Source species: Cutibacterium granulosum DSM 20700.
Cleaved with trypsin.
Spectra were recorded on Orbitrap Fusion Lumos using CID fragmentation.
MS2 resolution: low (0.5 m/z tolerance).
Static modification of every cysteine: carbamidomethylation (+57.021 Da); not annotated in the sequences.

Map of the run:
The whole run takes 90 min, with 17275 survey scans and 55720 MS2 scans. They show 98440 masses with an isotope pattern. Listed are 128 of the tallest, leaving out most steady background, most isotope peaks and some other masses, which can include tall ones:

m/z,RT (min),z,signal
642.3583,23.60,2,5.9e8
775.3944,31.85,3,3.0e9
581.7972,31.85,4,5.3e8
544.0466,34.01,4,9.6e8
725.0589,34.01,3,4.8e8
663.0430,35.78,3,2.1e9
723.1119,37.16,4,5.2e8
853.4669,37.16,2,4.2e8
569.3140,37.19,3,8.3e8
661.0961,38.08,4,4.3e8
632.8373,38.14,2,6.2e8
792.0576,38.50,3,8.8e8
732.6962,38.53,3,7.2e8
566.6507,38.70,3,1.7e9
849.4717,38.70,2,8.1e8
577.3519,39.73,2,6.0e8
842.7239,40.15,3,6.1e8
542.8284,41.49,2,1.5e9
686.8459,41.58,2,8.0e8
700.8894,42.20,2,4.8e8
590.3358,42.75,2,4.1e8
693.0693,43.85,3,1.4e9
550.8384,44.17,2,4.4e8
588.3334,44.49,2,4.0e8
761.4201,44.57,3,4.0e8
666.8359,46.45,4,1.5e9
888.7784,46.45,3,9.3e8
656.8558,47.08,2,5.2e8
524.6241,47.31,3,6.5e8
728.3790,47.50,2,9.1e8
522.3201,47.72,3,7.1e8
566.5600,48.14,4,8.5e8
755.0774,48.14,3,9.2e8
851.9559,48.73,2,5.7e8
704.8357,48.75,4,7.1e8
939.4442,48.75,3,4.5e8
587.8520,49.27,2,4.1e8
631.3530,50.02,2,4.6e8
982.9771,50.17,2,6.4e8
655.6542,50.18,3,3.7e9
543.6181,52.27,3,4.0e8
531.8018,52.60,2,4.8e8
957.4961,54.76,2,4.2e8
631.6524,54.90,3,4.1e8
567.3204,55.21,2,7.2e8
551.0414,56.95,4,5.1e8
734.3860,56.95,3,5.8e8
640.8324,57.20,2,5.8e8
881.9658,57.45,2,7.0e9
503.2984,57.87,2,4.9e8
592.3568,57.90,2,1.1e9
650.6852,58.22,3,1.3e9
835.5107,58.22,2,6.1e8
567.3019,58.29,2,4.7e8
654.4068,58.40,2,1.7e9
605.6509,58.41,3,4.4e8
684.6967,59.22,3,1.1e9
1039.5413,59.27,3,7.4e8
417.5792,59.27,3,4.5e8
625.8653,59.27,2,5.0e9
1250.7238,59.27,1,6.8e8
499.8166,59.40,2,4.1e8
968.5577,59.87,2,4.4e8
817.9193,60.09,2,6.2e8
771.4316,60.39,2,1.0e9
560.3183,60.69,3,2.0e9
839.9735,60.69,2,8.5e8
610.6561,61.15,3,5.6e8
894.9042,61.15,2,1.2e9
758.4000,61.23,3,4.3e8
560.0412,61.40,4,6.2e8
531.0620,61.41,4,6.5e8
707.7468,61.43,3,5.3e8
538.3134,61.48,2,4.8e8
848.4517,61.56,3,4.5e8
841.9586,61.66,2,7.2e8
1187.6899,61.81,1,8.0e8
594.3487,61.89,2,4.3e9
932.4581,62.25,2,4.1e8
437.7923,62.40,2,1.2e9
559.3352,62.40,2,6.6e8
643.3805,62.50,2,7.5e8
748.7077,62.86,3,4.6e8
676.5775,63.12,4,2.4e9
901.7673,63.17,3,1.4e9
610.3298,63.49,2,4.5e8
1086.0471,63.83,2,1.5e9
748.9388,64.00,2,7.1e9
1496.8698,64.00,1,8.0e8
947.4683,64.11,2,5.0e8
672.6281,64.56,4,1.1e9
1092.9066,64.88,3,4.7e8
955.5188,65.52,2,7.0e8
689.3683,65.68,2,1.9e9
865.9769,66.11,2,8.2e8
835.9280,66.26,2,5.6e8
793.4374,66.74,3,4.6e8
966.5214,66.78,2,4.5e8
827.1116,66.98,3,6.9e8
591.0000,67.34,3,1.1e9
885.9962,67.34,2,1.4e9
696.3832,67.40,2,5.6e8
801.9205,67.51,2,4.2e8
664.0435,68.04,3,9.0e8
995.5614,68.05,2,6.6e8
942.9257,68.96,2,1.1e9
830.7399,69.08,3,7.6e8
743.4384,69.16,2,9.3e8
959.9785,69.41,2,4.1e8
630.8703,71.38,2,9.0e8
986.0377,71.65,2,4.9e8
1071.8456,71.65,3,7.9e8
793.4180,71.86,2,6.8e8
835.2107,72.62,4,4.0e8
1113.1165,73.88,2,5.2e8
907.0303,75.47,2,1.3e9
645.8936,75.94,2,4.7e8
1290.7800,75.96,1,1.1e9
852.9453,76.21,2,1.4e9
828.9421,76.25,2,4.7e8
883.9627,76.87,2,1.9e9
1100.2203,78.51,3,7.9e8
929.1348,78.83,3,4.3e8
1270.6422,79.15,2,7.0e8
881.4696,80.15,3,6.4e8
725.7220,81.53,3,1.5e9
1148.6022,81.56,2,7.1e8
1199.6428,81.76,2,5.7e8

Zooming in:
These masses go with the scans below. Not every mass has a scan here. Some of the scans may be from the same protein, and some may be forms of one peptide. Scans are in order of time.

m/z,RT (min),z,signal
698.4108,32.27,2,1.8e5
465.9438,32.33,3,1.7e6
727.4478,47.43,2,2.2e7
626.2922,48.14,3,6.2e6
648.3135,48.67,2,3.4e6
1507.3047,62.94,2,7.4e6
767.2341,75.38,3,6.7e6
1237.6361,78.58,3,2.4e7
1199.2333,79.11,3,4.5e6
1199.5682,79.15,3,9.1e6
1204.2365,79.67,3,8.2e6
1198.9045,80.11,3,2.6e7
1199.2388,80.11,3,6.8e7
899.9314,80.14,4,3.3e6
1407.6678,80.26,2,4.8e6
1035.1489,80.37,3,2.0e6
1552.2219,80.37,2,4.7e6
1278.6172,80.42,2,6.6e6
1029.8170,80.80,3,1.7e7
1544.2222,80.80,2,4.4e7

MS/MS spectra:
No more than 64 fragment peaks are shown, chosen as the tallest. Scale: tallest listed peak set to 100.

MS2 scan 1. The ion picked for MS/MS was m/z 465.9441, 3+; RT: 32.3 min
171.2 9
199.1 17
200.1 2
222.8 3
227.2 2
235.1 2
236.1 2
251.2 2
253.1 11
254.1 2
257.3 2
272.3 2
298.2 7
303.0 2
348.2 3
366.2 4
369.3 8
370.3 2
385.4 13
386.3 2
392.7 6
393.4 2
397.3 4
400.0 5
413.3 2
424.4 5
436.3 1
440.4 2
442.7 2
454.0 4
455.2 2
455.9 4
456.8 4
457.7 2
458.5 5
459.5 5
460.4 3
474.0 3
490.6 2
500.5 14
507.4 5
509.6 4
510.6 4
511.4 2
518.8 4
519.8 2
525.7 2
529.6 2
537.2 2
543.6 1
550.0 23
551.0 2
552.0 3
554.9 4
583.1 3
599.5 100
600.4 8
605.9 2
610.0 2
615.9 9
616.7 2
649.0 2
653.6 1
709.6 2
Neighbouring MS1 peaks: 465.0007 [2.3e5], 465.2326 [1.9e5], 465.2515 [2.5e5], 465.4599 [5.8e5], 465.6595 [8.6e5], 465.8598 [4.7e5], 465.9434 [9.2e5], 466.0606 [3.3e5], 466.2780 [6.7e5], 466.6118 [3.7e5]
Peak annotations: 392.7 [y7 2+]; 500.5 [y10 2+]; 550.0 [y11 2+]; 599.5 [y12 2+]; 649.0 [y13 2+]; 199.1 [b2]; 298.2 [b3]; 397.3 [b4]; 171.2 [a2]
Peptide matches:
#1 VVVVAGSPMRVPGK | 99%
From: Pyruvate kinase (L860_01990, A0A9X5LWA9)

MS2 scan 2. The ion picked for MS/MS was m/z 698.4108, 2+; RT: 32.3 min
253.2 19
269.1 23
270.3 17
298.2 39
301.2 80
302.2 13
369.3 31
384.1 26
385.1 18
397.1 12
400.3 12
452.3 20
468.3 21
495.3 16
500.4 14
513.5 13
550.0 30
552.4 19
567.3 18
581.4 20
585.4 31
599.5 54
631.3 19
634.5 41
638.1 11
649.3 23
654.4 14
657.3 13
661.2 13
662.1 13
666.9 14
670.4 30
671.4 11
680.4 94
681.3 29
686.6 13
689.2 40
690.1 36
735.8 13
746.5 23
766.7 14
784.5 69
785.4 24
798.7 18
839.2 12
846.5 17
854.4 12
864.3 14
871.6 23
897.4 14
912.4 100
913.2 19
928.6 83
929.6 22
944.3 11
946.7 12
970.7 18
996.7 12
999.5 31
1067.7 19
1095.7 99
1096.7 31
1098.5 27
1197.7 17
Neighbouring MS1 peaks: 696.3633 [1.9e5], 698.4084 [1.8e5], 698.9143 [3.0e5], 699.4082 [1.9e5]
Same neutral mass as scan 1, at another charge and at about the same time. The peaks in common include scan 1's b3, y10 2+, y11 2+ and y12 2+.
Peak annotations: 301.2 [y3]; 400.3 [y4]; 784.5 [y7]; 871.6 [y8]; 928.6 [y9]; 999.5 [y10]; 500.4 [y10 2+]; 1098.5 [y11]; 550.0 [y11 2+]; 1197.7 [y12]; 599.5 [y12 2+]; 298.2 [b3]; 468.3 [b5]; 996.7 [b10]; 1095.7 [b11]; 670.4 [y6-NH3]; 369.3 [a4]; 689.2 [precursor-H2O 2+]; 671.4 [y6-NH3 13C]; 785.4 [y7 13C]; 929.6 [y9 13C]; 1096.7 [b11 13C]
Peptide matches:
#1 VVVVAGSPMRVPGK | 99%
From: Pyruvate kinase (L860_01990, A0A9X5LWA9)

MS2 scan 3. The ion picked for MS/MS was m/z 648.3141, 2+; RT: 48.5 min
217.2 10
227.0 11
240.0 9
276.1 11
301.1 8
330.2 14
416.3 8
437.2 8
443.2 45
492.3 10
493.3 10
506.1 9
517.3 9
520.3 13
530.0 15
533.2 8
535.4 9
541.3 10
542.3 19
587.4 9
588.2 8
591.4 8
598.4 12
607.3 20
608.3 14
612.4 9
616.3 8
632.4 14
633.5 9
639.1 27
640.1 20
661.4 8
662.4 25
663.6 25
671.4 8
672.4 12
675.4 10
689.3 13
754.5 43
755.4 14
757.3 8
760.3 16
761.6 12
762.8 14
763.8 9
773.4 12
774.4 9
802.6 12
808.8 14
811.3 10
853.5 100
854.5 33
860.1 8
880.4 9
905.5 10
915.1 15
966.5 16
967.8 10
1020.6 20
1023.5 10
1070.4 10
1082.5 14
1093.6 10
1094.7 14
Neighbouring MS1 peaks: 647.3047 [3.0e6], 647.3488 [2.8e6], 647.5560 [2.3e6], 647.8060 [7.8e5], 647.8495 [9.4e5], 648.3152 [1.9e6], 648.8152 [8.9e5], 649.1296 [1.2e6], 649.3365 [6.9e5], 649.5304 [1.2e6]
Peak annotations: 276.1 [y2]; 506.1 [y4]; 607.3 [y5]; 754.5 [y6]; 853.5 [y7]; 966.5 [y8]; 330.2 [b3]; 443.2 [b4]; 542.3 [b5]; 689.3 [b6]; 905.5 [b8]; 1020.6 [b9]; 671.4 [b6-H2O]; 661.4 [a6]; 755.4 [y6 13C]; 854.5 [y7 13C]
Peptide matches:
#1 TPMIVFTN[Deamidated]DEK | 95%
From: Pyruvate kinase (L860_01990, A0A9X5LWA9)

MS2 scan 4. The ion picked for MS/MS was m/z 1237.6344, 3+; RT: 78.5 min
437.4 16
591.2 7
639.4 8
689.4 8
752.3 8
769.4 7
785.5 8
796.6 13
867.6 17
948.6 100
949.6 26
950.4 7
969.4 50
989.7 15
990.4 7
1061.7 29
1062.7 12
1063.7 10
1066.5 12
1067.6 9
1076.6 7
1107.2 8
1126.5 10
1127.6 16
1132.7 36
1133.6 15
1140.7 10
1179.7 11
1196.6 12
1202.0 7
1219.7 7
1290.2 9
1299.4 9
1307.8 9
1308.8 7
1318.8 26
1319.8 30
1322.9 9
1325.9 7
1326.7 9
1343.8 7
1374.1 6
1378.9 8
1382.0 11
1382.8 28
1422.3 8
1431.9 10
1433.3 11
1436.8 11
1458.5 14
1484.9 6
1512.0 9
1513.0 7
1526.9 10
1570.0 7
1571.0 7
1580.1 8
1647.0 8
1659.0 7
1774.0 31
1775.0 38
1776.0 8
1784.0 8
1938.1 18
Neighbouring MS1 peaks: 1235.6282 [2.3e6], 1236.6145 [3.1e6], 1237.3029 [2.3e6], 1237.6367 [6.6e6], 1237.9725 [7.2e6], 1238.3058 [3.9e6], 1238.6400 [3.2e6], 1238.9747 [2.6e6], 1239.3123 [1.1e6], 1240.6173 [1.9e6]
Peak annotations: none
Peptide matches: unidentified

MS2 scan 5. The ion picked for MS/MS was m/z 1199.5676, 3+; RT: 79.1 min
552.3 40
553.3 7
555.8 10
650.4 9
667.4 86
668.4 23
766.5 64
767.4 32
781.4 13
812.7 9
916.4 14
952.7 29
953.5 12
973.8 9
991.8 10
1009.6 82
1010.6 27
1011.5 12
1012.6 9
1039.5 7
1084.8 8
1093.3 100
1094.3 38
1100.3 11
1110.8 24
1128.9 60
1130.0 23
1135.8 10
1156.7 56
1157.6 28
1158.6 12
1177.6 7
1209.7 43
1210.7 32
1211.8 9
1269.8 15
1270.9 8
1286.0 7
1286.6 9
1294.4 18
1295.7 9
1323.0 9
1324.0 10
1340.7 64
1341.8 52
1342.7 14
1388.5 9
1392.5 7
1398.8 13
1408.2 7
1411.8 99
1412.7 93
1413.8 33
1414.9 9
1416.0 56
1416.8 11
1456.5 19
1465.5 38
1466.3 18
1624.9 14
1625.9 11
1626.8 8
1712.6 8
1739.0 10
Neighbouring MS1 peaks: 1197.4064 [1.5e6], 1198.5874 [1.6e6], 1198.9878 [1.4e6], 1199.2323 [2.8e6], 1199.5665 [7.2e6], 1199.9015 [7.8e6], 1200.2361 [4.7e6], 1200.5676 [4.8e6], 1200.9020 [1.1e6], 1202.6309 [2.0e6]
Peak annotations: 552.3 [y4]; 667.4 [y5]; 766.5 [y6]; 952.7 [y7]; 1009.6 [y8]; 1156.7 [y9]; 1269.8 [y10]; 1398.8 [y11]; 1624.9 [y13]; 1739.0 [y14]; 1093.3 [y18 2+]; 1128.9 [y19 2+]; 1408.2 [y25 2+]; 781.4 [b6]; 1039.5 [b9]; 555.8 [b10 2+]; 1209.7 [b11]; 1340.7 [b12]; 1411.8 [b13]; 1294.4 [b23 2+]; 1323.0 [b24 2+]; 1416.0 [b25 2+]; 1465.5 [b26 2+]; 650.4 [y5-NH3]; 553.3 [y4 13C]; 668.4 [y5 13C]; 767.4 [y6 13C]; 953.5 [y7 13C]; 1010.6 [y8 13C]; 1157.6 [y9 13C]; 1210.7 [b11 13C]; 1270.9 [y10 13C]; 1341.8 [b12 13C]; 1412.7 [b13 13C]; 1625.9 [y13 13C]
Peptide matches:
#1 HLAWSWGSNAVMAPSFDNPEELFGWVN[Deamidated]TYLR selected as M+1 | 60%
#2 HLAWSWGSNAVMAPSFDN[Deamidated]PEELFGWVN[Deamidated]TYLR | 20%
The 1 Da shift has two readings: isotope or deamidation.
From: Pyruvate kinase (L860_01990, A0A9X5LWA9)

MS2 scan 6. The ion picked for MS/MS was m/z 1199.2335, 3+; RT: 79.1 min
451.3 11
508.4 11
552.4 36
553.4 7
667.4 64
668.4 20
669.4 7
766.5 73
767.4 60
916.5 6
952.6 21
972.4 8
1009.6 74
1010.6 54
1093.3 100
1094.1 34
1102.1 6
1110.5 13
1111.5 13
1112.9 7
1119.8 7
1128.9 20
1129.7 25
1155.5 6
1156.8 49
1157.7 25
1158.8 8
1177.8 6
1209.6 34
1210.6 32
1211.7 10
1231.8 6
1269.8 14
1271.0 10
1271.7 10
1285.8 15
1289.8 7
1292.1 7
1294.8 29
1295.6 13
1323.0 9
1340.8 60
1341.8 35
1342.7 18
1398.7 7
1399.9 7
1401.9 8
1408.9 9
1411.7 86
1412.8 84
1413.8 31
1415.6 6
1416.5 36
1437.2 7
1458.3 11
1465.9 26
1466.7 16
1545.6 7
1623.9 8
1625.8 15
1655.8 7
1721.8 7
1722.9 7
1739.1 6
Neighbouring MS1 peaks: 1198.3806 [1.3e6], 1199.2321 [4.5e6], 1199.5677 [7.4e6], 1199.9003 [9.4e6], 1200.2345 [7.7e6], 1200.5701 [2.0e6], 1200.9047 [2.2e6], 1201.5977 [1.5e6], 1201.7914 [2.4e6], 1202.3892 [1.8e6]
Peak annotations: 451.3 [y3]; 552.4 [y4]; 667.4 [y5]; 766.5 [y6]; 952.6 [y7]; 1009.6 [y8]; 1156.8 [y9]; 1269.8 [y10]; 1398.7 [y11]; 1739.1 [y14]; 1093.3 [y18 2+]; 1128.9 [y19 2+]; 508.4 [b4]; 1110.5 [b10]; 1209.6 [b11]; 1340.8 [b12]; 1411.7 [b13]; 1323.0 [b24 2+]; 1415.6 [b25 2+]; 1119.8 [y19-H2O 2+]; 553.4 [y4 13C]; 668.4 [y5 13C]; 1010.6 [y8 13C]; 1157.7 [y9 13C]; 1210.6 [b11 13C]; 1271.0 [y10 13C]; 1341.8 [b12 13C]; 1412.8 [b13 13C]
Peptide matches:
#1 HLAWSWGSNAVMAPSFDNPEELFGWVN[Deamidated]TYLR | 95%
From: Pyruvate kinase (L860_01990, A0A9X5LWA9)

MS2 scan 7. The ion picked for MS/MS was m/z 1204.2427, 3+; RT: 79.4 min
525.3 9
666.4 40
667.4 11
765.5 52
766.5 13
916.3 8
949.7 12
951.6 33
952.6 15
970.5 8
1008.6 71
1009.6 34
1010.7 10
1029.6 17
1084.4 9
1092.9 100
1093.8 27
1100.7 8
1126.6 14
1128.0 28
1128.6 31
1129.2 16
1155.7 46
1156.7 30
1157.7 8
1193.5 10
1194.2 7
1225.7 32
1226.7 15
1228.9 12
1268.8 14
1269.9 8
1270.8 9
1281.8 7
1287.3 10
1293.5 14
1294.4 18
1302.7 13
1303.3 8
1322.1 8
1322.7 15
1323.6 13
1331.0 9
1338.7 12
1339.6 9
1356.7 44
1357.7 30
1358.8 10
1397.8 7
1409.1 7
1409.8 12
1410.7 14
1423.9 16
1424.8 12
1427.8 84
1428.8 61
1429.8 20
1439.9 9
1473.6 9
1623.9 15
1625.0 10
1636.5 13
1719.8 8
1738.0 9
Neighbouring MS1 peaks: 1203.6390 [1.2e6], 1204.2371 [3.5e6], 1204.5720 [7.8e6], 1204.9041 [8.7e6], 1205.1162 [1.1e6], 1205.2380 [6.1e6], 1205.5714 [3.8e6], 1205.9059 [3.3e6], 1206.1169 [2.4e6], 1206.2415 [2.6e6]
Peak annotations: 666.4 [y5]; 765.5 [y6]; 951.6 [y7]; 1008.6 [y8]; 1155.7 [y9]; 1268.8 [y10]; 1397.8 [y11]; 1623.9 [y13]; 1738.0 [y14]; 1092.9 [y18 2+]; 1126.6 [b10]; 1225.7 [b11]; 1356.7 [b12]; 1427.8 [b13]; 1228.9 [b22 2+]; 1331.0 [b24 2+]; 1423.9 [b25 2+]; 1473.6 [b26 2+]; 1719.8 [y14-H2O]; 1636.5 [y28-H2O 2+]; 1338.7 [b12-H2O]; 1410.7 [b13-NH3]; 667.4 [y5 13C]; 766.5 [y6 13C]; 952.6 [y7 13C]; 1009.6 [y8 13C]; 1156.7 [y9 13C]; 1226.7 [b11 13C]; 1269.9 [y10 13C]; 1357.7 [b12 13C]; 1428.8 [b13 13C]; 1625.0 [y13 13C]
Peptide matches:
#1 HLAWSW[Oxidation]GSNAVMAPSFDNPEELFGWVNTYLR | 30%
#2 HLAW[Oxidation]SWGSNAVMAPSFDNPEELFGWVNTYLR | 30%
#3 HLAWSWGSNAVM[Oxidation]APSFDNPEELFGWVNTYLR | 25%
#4 H[Oxidation]LAWSWGSNAVMAPSFDNPEELFGWVNTYLR | 5%
The site of the modification is ambiguous.
From: Pyruvate kinase (L860_01990, A0A9X5LWA9)

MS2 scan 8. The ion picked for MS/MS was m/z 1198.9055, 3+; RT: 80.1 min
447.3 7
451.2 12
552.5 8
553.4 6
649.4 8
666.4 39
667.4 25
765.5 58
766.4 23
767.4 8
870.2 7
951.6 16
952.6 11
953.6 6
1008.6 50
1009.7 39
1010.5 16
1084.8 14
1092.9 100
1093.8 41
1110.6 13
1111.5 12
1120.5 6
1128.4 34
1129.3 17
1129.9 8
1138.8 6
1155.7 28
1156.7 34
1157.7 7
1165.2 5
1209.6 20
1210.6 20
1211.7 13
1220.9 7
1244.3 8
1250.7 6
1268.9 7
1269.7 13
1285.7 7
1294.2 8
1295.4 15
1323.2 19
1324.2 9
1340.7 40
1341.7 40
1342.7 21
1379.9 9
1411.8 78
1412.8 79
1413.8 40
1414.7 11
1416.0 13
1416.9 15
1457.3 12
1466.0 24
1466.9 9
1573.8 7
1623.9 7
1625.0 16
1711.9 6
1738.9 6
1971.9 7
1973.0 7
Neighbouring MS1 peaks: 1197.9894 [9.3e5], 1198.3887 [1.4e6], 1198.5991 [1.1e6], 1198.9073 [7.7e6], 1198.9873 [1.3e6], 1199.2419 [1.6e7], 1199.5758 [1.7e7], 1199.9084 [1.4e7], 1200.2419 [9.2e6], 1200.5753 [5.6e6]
Compared with scan 6, this peptide measures about 0.98 Da lighter. Shared peaks include that scan's b10, b11, b12, b13, b25 2+, y3, y4 and y18 2+.
Peak annotations: 451.2 [y3]; 552.5 [y4]; 666.4 [y5]; 765.5 [y6]; 951.6 [y7]; 1008.6 [y8]; 1155.7 [y9]; 1268.9 [y10]; 1623.9 [y13]; 1092.9 [y18 2+]; 1128.4 [y19 2+]; 1110.6 [b10]; 1209.6 [b11]; 1340.7 [b12]; 1411.8 [b13]; 1971.9 [b18]; 1220.9 [b22 2+]; 1294.2 [b23 2+]; 1416.0 [b25 2+]; 649.4 [y5-NH3]; 1138.8 [y9-NH3]; 1250.7 [y10-H2O]; 1269.7 [y22-H2O 2+]; 766.4 [y6 13C]; 952.6 [y7 13C]; 1009.7 [y8 13C]; 1341.7 [b12 13C]; 1412.8 [b13 13C]; 1973.0 [b18 13C]
Peptide matches:
#1 HLAWSWGSNAVMAPSFDNPEELFGWVNTYLR | 90%
From: Pyruvate kinase (L860_01990, A0A9X5LWA9)

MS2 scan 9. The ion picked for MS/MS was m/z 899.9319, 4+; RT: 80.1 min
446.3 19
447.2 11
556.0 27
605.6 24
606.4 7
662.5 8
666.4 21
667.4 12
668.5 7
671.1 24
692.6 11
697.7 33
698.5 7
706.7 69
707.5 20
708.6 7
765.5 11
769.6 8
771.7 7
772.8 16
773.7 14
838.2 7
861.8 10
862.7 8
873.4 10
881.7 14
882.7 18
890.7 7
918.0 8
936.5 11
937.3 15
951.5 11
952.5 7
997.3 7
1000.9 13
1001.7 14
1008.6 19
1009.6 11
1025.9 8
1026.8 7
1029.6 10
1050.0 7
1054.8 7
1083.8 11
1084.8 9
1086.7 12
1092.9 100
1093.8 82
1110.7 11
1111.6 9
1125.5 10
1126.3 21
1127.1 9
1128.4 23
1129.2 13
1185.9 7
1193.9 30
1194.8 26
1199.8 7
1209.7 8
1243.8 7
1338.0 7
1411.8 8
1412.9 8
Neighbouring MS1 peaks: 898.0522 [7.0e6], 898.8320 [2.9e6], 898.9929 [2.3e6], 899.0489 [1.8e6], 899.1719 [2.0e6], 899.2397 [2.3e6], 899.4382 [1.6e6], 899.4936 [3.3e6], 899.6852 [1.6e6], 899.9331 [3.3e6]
Peak annotations: 666.4 [y5]; 765.5 [y6]; 951.5 [y7]; 1008.6 [y8]; 1000.9 [y16 2+]; 1092.9 [y18 2+]; 1128.4 [y19 2+]; 1193.9 [y20 2+]; 838.2 [b7]; 1110.7 [b10]; 556.0 [b10 2+]; 1209.7 [b11]; 605.6 [b11 2+]; 671.1 [b12 2+]; 1411.8 [b13]; 706.7 [b13 2+]; 918.0 [y15-H2O 2+]; 952.5 [y7 13C]; 1009.6 [y8 13C]; 1111.6 [b10 13C]; 1412.9 [b13 13C]
Peptide matches:
#1 HLAWSWGSNAVMAPSFDNPEELFGWVNTYLR selected as M+2 | 65%
#2 HLAWSWGSNAVMAPSFDN[Deamidated]PEELFGWVNTYLR selected as M+1 | 20%
The 1 Da shift has two readings: isotope or deamidation.
From: Pyruvate kinase (L860_01990, A0A9X5LWA9)

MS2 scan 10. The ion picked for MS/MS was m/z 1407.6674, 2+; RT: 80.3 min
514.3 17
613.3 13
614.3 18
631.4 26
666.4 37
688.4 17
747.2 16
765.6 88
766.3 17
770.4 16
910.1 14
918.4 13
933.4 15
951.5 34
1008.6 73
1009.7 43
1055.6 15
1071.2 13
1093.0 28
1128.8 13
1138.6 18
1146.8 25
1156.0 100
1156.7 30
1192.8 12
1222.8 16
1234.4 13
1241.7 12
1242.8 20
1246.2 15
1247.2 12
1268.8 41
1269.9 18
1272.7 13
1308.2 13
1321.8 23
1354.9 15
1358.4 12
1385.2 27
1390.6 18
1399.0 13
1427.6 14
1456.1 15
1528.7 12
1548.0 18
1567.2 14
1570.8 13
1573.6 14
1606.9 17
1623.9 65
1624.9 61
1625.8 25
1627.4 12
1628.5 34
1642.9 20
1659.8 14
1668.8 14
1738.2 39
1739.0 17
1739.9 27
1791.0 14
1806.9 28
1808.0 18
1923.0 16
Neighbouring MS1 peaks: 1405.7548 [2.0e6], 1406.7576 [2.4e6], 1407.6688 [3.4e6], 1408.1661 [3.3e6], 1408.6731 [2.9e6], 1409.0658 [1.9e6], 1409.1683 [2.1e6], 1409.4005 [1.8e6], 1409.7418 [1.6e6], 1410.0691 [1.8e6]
Compared with scan 8, this peptide measures about 780.37 Da lighter. The peaks in common include that scan's y5, y6, y7, y8, y10 and y13. Shifted by that mass: that scan's b13 to 631.4 (b7 here).
Peak annotations: 666.4 [y5]; 765.6 [y6]; 951.5 [y7]; 1008.6 [y8]; 1268.8 [y10]; 1623.9 [y13]; 631.4 [b7]; 1659.8 [b16]; 1806.9 [b17]; 1138.6 [y9-NH3]; 1234.4 [y21-H2O 2+]; 613.3 [b7-H2O]; 614.3 [b7-NH3]; 1528.7 [b15-H2O]; 1642.9 [b16-NH3]; 1399.0 [precursor-H2O 2+]; 1009.7 [y8 13C]; 1269.9 [y10 13C]; 1624.9 [y13 13C]; 1808.0 [b17 13C]
Peptide matches:
#1 GSNAVMAPSFDNPEELFGWVNTYLR | 90%
From: Pyruvate kinase (L860_01990, A0A9X5LWA9)

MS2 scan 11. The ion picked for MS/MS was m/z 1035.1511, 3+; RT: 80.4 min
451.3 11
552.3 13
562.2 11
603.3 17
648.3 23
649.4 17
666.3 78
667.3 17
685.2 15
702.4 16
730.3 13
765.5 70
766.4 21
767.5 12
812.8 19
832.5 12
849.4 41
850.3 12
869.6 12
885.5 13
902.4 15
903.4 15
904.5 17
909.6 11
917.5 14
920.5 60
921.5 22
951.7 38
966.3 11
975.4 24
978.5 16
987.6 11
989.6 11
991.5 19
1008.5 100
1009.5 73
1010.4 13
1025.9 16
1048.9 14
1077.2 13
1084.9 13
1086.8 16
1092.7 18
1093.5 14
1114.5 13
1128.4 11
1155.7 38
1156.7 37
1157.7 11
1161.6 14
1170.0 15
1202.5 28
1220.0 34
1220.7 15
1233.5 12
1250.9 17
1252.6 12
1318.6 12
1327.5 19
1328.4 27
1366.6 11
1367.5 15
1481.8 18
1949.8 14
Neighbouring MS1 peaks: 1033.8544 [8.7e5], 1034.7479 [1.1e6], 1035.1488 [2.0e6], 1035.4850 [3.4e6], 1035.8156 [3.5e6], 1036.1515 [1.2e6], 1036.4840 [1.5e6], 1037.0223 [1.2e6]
Against scan 10, the neutral mass is about 289.11 Da heavier. Shared peaks include scan 10's y5, y6, y7 and y8. Shifted by that mass: scan 10's b7 to 920.5 (b9 here).
Peak annotations: 451.3 [y3]; 552.3 [y4]; 666.3 [y5]; 765.5 [y6]; 951.7 [y7]; 1008.5 [y8]; 1155.7 [y9]; 812.8 [y13 2+]; 869.6 [y14 2+]; 1092.7 [y18 2+]; 1128.4 [y19 2+]; 603.3 [b6]; 702.4 [b7]; 849.4 [b8]; 920.5 [b9]; 1366.6 [b13]; 1048.9 [b19 2+]; 1077.2 [b20 2+]; 1170.0 [b21 2+]; 1220.0 [b22 2+]; 1327.5 [b24 2+]; 648.3 [y5-H2O]; 902.4 [b9-H2O]; 903.4 [b9-NH3]; 1233.5 [b12-H2O]; 909.6 [b17-H2O 2+]; 991.5 [y8-NH3 or y16-H2O 2+]; 667.3 [y5 13C]; 766.4 [y6 13C]; 850.3 [b8 13C]; 921.5 [b9 13C]; 1009.5 [y8 13C]
Peptide matches:
#1 SWGSNAVM[Oxidation]APSFDNPEELFGWVNTYLR | 99%
From: Pyruvate kinase (L860_01990, A0A9X5LWA9)

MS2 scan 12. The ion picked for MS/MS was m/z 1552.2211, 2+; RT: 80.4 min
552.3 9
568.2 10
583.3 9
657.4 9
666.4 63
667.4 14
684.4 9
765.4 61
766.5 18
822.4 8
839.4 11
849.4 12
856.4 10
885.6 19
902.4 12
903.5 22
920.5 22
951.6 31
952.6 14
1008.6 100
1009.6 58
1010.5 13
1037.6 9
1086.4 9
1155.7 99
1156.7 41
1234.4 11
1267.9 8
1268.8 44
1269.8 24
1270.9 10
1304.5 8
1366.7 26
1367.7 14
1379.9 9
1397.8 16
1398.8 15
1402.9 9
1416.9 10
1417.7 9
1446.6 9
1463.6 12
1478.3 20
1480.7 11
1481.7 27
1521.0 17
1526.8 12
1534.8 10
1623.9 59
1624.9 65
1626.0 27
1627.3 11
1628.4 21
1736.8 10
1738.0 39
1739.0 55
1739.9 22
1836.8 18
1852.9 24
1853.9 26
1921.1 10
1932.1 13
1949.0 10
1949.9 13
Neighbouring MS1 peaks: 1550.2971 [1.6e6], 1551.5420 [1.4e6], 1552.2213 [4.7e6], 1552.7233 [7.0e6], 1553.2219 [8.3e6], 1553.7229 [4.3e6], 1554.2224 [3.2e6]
The same neutral mass as scan 11, at another charge and at about the same time. Shared peaks include scan 11's b9, b13, y4, y5, y6, y7, y8 and y9.
Peak annotations: 552.3 [y4]; 666.4 [y5]; 765.4 [y6]; 951.6 [y7]; 1008.6 [y8]; 1155.7 [y9]; 1268.8 [y10]; 1397.8 [y11]; 1526.8 [y12]; 1623.9 [y13]; 1738.0 [y14]; 1852.9 [y15]; 849.4 [b8]; 920.5 [b9]; 1366.7 [b13]; 1480.7 [b14]; 1949.0 [b18]; 1379.9 [y11-H2O]; 684.4 [b7-H2O]; 902.4 [b9-H2O]; 903.5 [b9-NH3]; 1463.6 [b14-NH3]; 667.4 [y5 13C]; 766.5 [y6 13C]; 952.6 [y7 13C]; 1009.6 [y8 13C]; 1156.7 [y9 13C]; 1269.8 [y10 13C]; 1367.7 [b13 13C]; 1398.8 [y11 13C]; 1624.9 [y13 13C]; 1853.9 [y15 13C]; 1949.9 [b18 13C]
Peptide matches:
#1 SWGSNAVM[Oxidation]APSFDNPEELFGWVNTYLR | 99%
From: Pyruvate kinase (L860_01990, A0A9X5LWA9)

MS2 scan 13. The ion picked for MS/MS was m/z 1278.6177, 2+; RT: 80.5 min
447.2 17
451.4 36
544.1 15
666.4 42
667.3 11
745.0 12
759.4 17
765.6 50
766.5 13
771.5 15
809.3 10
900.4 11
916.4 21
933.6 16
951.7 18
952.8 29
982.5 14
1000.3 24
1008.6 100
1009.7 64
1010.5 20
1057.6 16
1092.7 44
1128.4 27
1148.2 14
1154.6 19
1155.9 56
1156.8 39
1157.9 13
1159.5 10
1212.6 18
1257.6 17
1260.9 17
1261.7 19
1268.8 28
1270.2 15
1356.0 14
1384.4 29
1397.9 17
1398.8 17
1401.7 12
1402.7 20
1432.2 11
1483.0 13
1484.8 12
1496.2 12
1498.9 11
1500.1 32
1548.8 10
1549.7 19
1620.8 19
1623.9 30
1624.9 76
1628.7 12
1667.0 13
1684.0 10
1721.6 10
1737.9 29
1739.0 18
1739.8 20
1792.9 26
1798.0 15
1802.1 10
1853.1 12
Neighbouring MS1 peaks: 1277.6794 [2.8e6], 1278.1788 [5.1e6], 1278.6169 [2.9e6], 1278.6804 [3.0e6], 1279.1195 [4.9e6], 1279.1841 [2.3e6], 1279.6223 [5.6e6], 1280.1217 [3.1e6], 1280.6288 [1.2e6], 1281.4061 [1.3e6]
Relative to scan 10, the neutral mass is about 258.10 Da lighter. Shared peaks include that scan's y5, y6, y7, y8, y10 and y13. Moved by the same mass: scan 10's b16 to 1401.7 (b13 here), b17 to 1548.8 (b14 here).
Peak annotations: 451.4 [y3]; 666.4 [y5]; 765.6 [y6]; 951.7 [y7]; 1008.6 [y8]; 1155.9 [y9]; 1268.8 [y10]; 1397.9 [y11]; 1623.9 [y13]; 1737.9 [y14]; 1853.1 [y15]; 1092.7 [y18 2+]; 1128.4 [y19 2+]; 1159.5 [b11]; 1401.7 [b13]; 1548.8 [b14]; 916.4 [b9-NH3]; 933.6 [b9 or y7-H2O]; 667.3 [y5 13C]; 766.5 [y6 13C]; 1009.7 [y8 13C]; 1156.8 [y9 13C]; 1398.8 [y11 13C]; 1739.0 [y14 13C]
Peptide matches:
#1 AVMAPSFDNPEELFGWVNTYLR | 99%
From: Pyruvate kinase (L860_01990, A0A9X5LWA9)

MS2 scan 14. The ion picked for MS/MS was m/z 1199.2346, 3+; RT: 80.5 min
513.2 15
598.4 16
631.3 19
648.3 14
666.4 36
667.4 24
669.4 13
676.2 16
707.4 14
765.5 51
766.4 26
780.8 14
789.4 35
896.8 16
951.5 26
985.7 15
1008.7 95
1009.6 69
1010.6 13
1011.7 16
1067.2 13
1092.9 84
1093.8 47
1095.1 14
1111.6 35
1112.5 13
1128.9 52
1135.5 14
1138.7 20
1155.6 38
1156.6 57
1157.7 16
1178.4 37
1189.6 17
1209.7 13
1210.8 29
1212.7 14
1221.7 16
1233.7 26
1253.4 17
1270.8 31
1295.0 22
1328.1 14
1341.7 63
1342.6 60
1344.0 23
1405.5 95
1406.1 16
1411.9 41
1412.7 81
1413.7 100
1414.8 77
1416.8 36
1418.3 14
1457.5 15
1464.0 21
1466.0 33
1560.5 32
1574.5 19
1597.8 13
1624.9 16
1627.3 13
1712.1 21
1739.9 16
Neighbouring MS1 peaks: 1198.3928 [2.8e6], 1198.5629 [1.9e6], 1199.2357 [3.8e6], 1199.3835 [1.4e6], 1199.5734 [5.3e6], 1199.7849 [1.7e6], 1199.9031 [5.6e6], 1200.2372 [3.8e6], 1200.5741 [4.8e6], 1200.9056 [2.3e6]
Against scan 8, this peptide measures about 0.99 Da heavier. Shared peaks include scan 8's y5, y6, y7, y8, y9 and y18 2+.
Peak annotations: 666.4 [y5]; 765.5 [y6]; 951.5 [y7]; 1008.7 [y8]; 1155.6 [y9]; 1092.9 [y18 2+]; 1111.6 [b10]; 1210.8 [b11]; 1341.7 [b12]; 1412.7 [b13]; 1295.0 [b23 2+]; 1466.0 [b26 2+]; 1138.7 [y9-NH3]; 766.4 [y6 13C]; 1009.6 [y8 13C]; 1112.5 [b10 13C]; 1342.6 [b12 13C]
Peptide matches:
#1 HLAWSWGSN[Deamidated]AVMAPSFDNPEELFGWVNTYLR | 50%
#2 HLAWSWGSNAVMAPSFDN[Deamidated]PEELFGWVNTYLR | 20%
The site of the modification is ambiguous.
From: Pyruvate kinase (L860_01990, A0A9X5LWA9), if the peptide is right

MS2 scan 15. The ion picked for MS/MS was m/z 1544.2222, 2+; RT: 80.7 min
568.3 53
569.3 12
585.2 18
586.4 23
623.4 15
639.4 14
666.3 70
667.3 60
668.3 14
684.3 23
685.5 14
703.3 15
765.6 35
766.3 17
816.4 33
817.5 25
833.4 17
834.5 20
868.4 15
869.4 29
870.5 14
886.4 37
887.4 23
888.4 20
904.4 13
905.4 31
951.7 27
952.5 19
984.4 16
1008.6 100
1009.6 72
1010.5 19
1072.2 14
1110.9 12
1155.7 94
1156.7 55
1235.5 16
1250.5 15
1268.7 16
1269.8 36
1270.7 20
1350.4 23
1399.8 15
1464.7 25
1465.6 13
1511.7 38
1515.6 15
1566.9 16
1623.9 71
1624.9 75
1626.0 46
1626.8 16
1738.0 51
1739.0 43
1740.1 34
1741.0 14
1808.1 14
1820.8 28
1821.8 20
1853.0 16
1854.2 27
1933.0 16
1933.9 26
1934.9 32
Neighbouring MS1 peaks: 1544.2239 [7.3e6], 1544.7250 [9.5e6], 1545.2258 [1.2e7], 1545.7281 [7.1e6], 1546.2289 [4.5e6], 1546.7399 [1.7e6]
Relative to scan 12, this peptide measures about 16.00 Da lighter. Shared peaks include that scan's y6, y7, y8, y9, y10, y13, y14 and y15. Moved by the same mass: scan 12's b8 to 833.4, b9 to 904.4, b14 to 1464.7, b18 to 1933.0.
Peak annotations: 666.3 [y5]; 765.6 [y6]; 951.7 [y7]; 1008.6 [y8]; 1155.7 [y9]; 1268.7 [y10]; 1623.9 [y13]; 1738.0 [y14]; 1853.0 [y15]; 833.4 [b8]; 904.4 [b9]; 1235.5 [b12]; 1464.7 [b14]; 1933.0 [b18]; 586.4 [b6-NH3]; 684.3 [b7-H2O]; 816.4 [b8-NH3]; 886.4 [b9-H2O]; 984.4 [b10-NH3]; 952.5 [y7 13C]; 1009.6 [y8 13C]; 1156.7 [y9 13C]; 1465.6 [b14 13C]; 1624.9 [y13 13C]; 1739.0 [y14 13C]
Peptide matches:
#1 SWGSNAVMAPSFDNPEELFGWVNTYLR | 90%
From: Pyruvate kinase (L860_01990, A0A9X5LWA9)

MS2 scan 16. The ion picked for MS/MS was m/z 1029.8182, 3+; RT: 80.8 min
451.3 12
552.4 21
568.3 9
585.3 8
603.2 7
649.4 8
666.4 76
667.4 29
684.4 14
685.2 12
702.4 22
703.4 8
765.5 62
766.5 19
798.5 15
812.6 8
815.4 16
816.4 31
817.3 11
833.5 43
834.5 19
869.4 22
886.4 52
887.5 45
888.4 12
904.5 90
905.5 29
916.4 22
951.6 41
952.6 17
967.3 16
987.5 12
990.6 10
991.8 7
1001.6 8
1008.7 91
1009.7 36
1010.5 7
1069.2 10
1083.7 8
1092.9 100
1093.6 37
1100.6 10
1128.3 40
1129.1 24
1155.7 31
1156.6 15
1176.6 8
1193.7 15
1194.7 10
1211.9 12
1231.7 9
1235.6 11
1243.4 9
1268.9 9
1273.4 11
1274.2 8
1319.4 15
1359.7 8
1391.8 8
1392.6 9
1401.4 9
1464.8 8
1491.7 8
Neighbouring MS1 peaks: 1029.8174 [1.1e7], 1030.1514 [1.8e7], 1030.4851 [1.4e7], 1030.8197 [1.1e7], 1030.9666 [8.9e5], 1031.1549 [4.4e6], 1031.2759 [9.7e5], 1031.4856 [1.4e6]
The same neutral mass as scan 15, at another charge and at about the same time. The peaks in common include that scan's b9, b12, b14, y5, y6, y7, y8 and y9.
Peak annotations: 451.3 [y3]; 552.4 [y4]; 666.4 [y5]; 765.5 [y6]; 951.6 [y7]; 1008.7 [y8]; 1155.7 [y9]; 812.6 [y13 2+]; 869.4 [y14 2+]; 1092.9 [y18 2+]; 1128.3 [y19 2+]; 1193.7 [y20 2+]; 1243.4 [y21 2+]; 603.2 [b6]; 702.4 [b7]; 833.5 [b8]; 904.5 [b9]; 1001.6 [b10]; 1235.6 [b12]; 1464.8 [b14]; 967.3 [b18 2+]; 1069.2 [b20 2+]; 1211.9 [b22 2+]; 1319.4 [b24 2+]; 649.4 [y5-NH3]; 990.6 [y8-H2O]; 1083.7 [y18-H2O 2+]; 1491.7 [y26-H2O 2+]; 585.3 [b6-H2O]; 684.4 [b7-H2O]; 815.4 [b8-H2O]; 816.4 [b8-NH3]; 886.4 [b9-H2O]; 1391.8 [b25-H2O 2+]; 1268.9 [b23 2+ or y10]; 667.4 [y5 13C]; 703.4 [b7 13C]; 766.5 [y6 13C]; 817.3 [b8-NH3 13C]; 834.5 [b8 13C]; 905.5 [b9 13C]; 952.6 [y7 13C]; 1009.7 [y8 13C]; 1156.6 [y9 13C]
Peptide matches:
#1 SWGSNAVMAPSFDNPEELFGWVNTYLR | 99%
From: Pyruvate kinase (L860_01990, A0A9X5LWA9)

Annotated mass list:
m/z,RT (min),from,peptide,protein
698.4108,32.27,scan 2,VVVVAGSPMRVPGK,Pyruvate kinase (A0A9X5LWA9)
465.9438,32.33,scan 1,VVVVAGSPMRVPGK,Pyruvate kinase (A0A9X5LWA9)
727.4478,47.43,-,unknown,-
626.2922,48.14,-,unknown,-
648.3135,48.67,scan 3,TPMIVFTN[Deamidated]DEK,Pyruvate kinase (A0A9X5LWA9)
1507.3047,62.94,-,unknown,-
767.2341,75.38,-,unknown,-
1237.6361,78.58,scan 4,unknown,-
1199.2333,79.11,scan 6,HLAWSWGSNAVMAPSFDNPEELFGWVN[Deamidated]TYLR,Pyruvate kinase (A0A9X5LWA9)
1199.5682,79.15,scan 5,HLAWSWGSNAVMAPSFDNPEELFGWVN[Deamidated]TYLR selected as M+1 (uncertain),Pyruvate kinase (A0A9X5LWA9)
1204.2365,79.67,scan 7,HLAWSW[Oxidation]GSNAVMAPSFDNPEELFGWVNTYLR (site uncertain),Pyruvate kinase (A0A9X5LWA9)
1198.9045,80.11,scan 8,HLAWSWGSNAVMAPSFDNPEELFGWVNTYLR,Pyruvate kinase (A0A9X5LWA9)
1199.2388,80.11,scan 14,HLAWSWGSN[Deamidated]AVMAPSFDNPEELFGWVNTYLR (uncertain),"Pyruvate kinase (A0A9X5LWA9), if the peptide is right"
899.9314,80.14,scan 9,HLAWSWGSNAVMAPSFDNPEELFGWVNTYLR selected as M+2 (uncertain),Pyruvate kinase (A0A9X5LWA9)
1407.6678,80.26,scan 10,GSNAVMAPSFDNPEELFGWVNTYLR,Pyruvate kinase (A0A9X5LWA9)
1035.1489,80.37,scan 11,SWGSNAVM[Oxidation]APSFDNPEELFGWVNTYLR,Pyruvate kinase (A0A9X5LWA9)
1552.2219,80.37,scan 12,SWGSNAVM[Oxidation]APSFDNPEELFGWVNTYLR,Pyruvate kinase (A0A9X5LWA9)
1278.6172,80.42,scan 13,AVMAPSFDNPEELFGWVNTYLR,Pyruvate kinase (A0A9X5LWA9)
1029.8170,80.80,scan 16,SWGSNAVMAPSFDNPEELFGWVNTYLR,Pyruvate kinase (A0A9X5LWA9)
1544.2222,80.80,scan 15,SWGSNAVMAPSFDNPEELFGWVNTYLR,Pyruvate kinase (A0A9X5LWA9)

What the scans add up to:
- Scans 1, 2, 3, 5, 6, 7, 8, 9, 10, 11, 12, 13, 15 and 16: 6 peptides of Pyruvate kinase (L860_01990, A0A9X5LWA9). These scans cover residues 377-387, 391-421 and 432-445 of its 458 residues. Scan 14 may belong here too.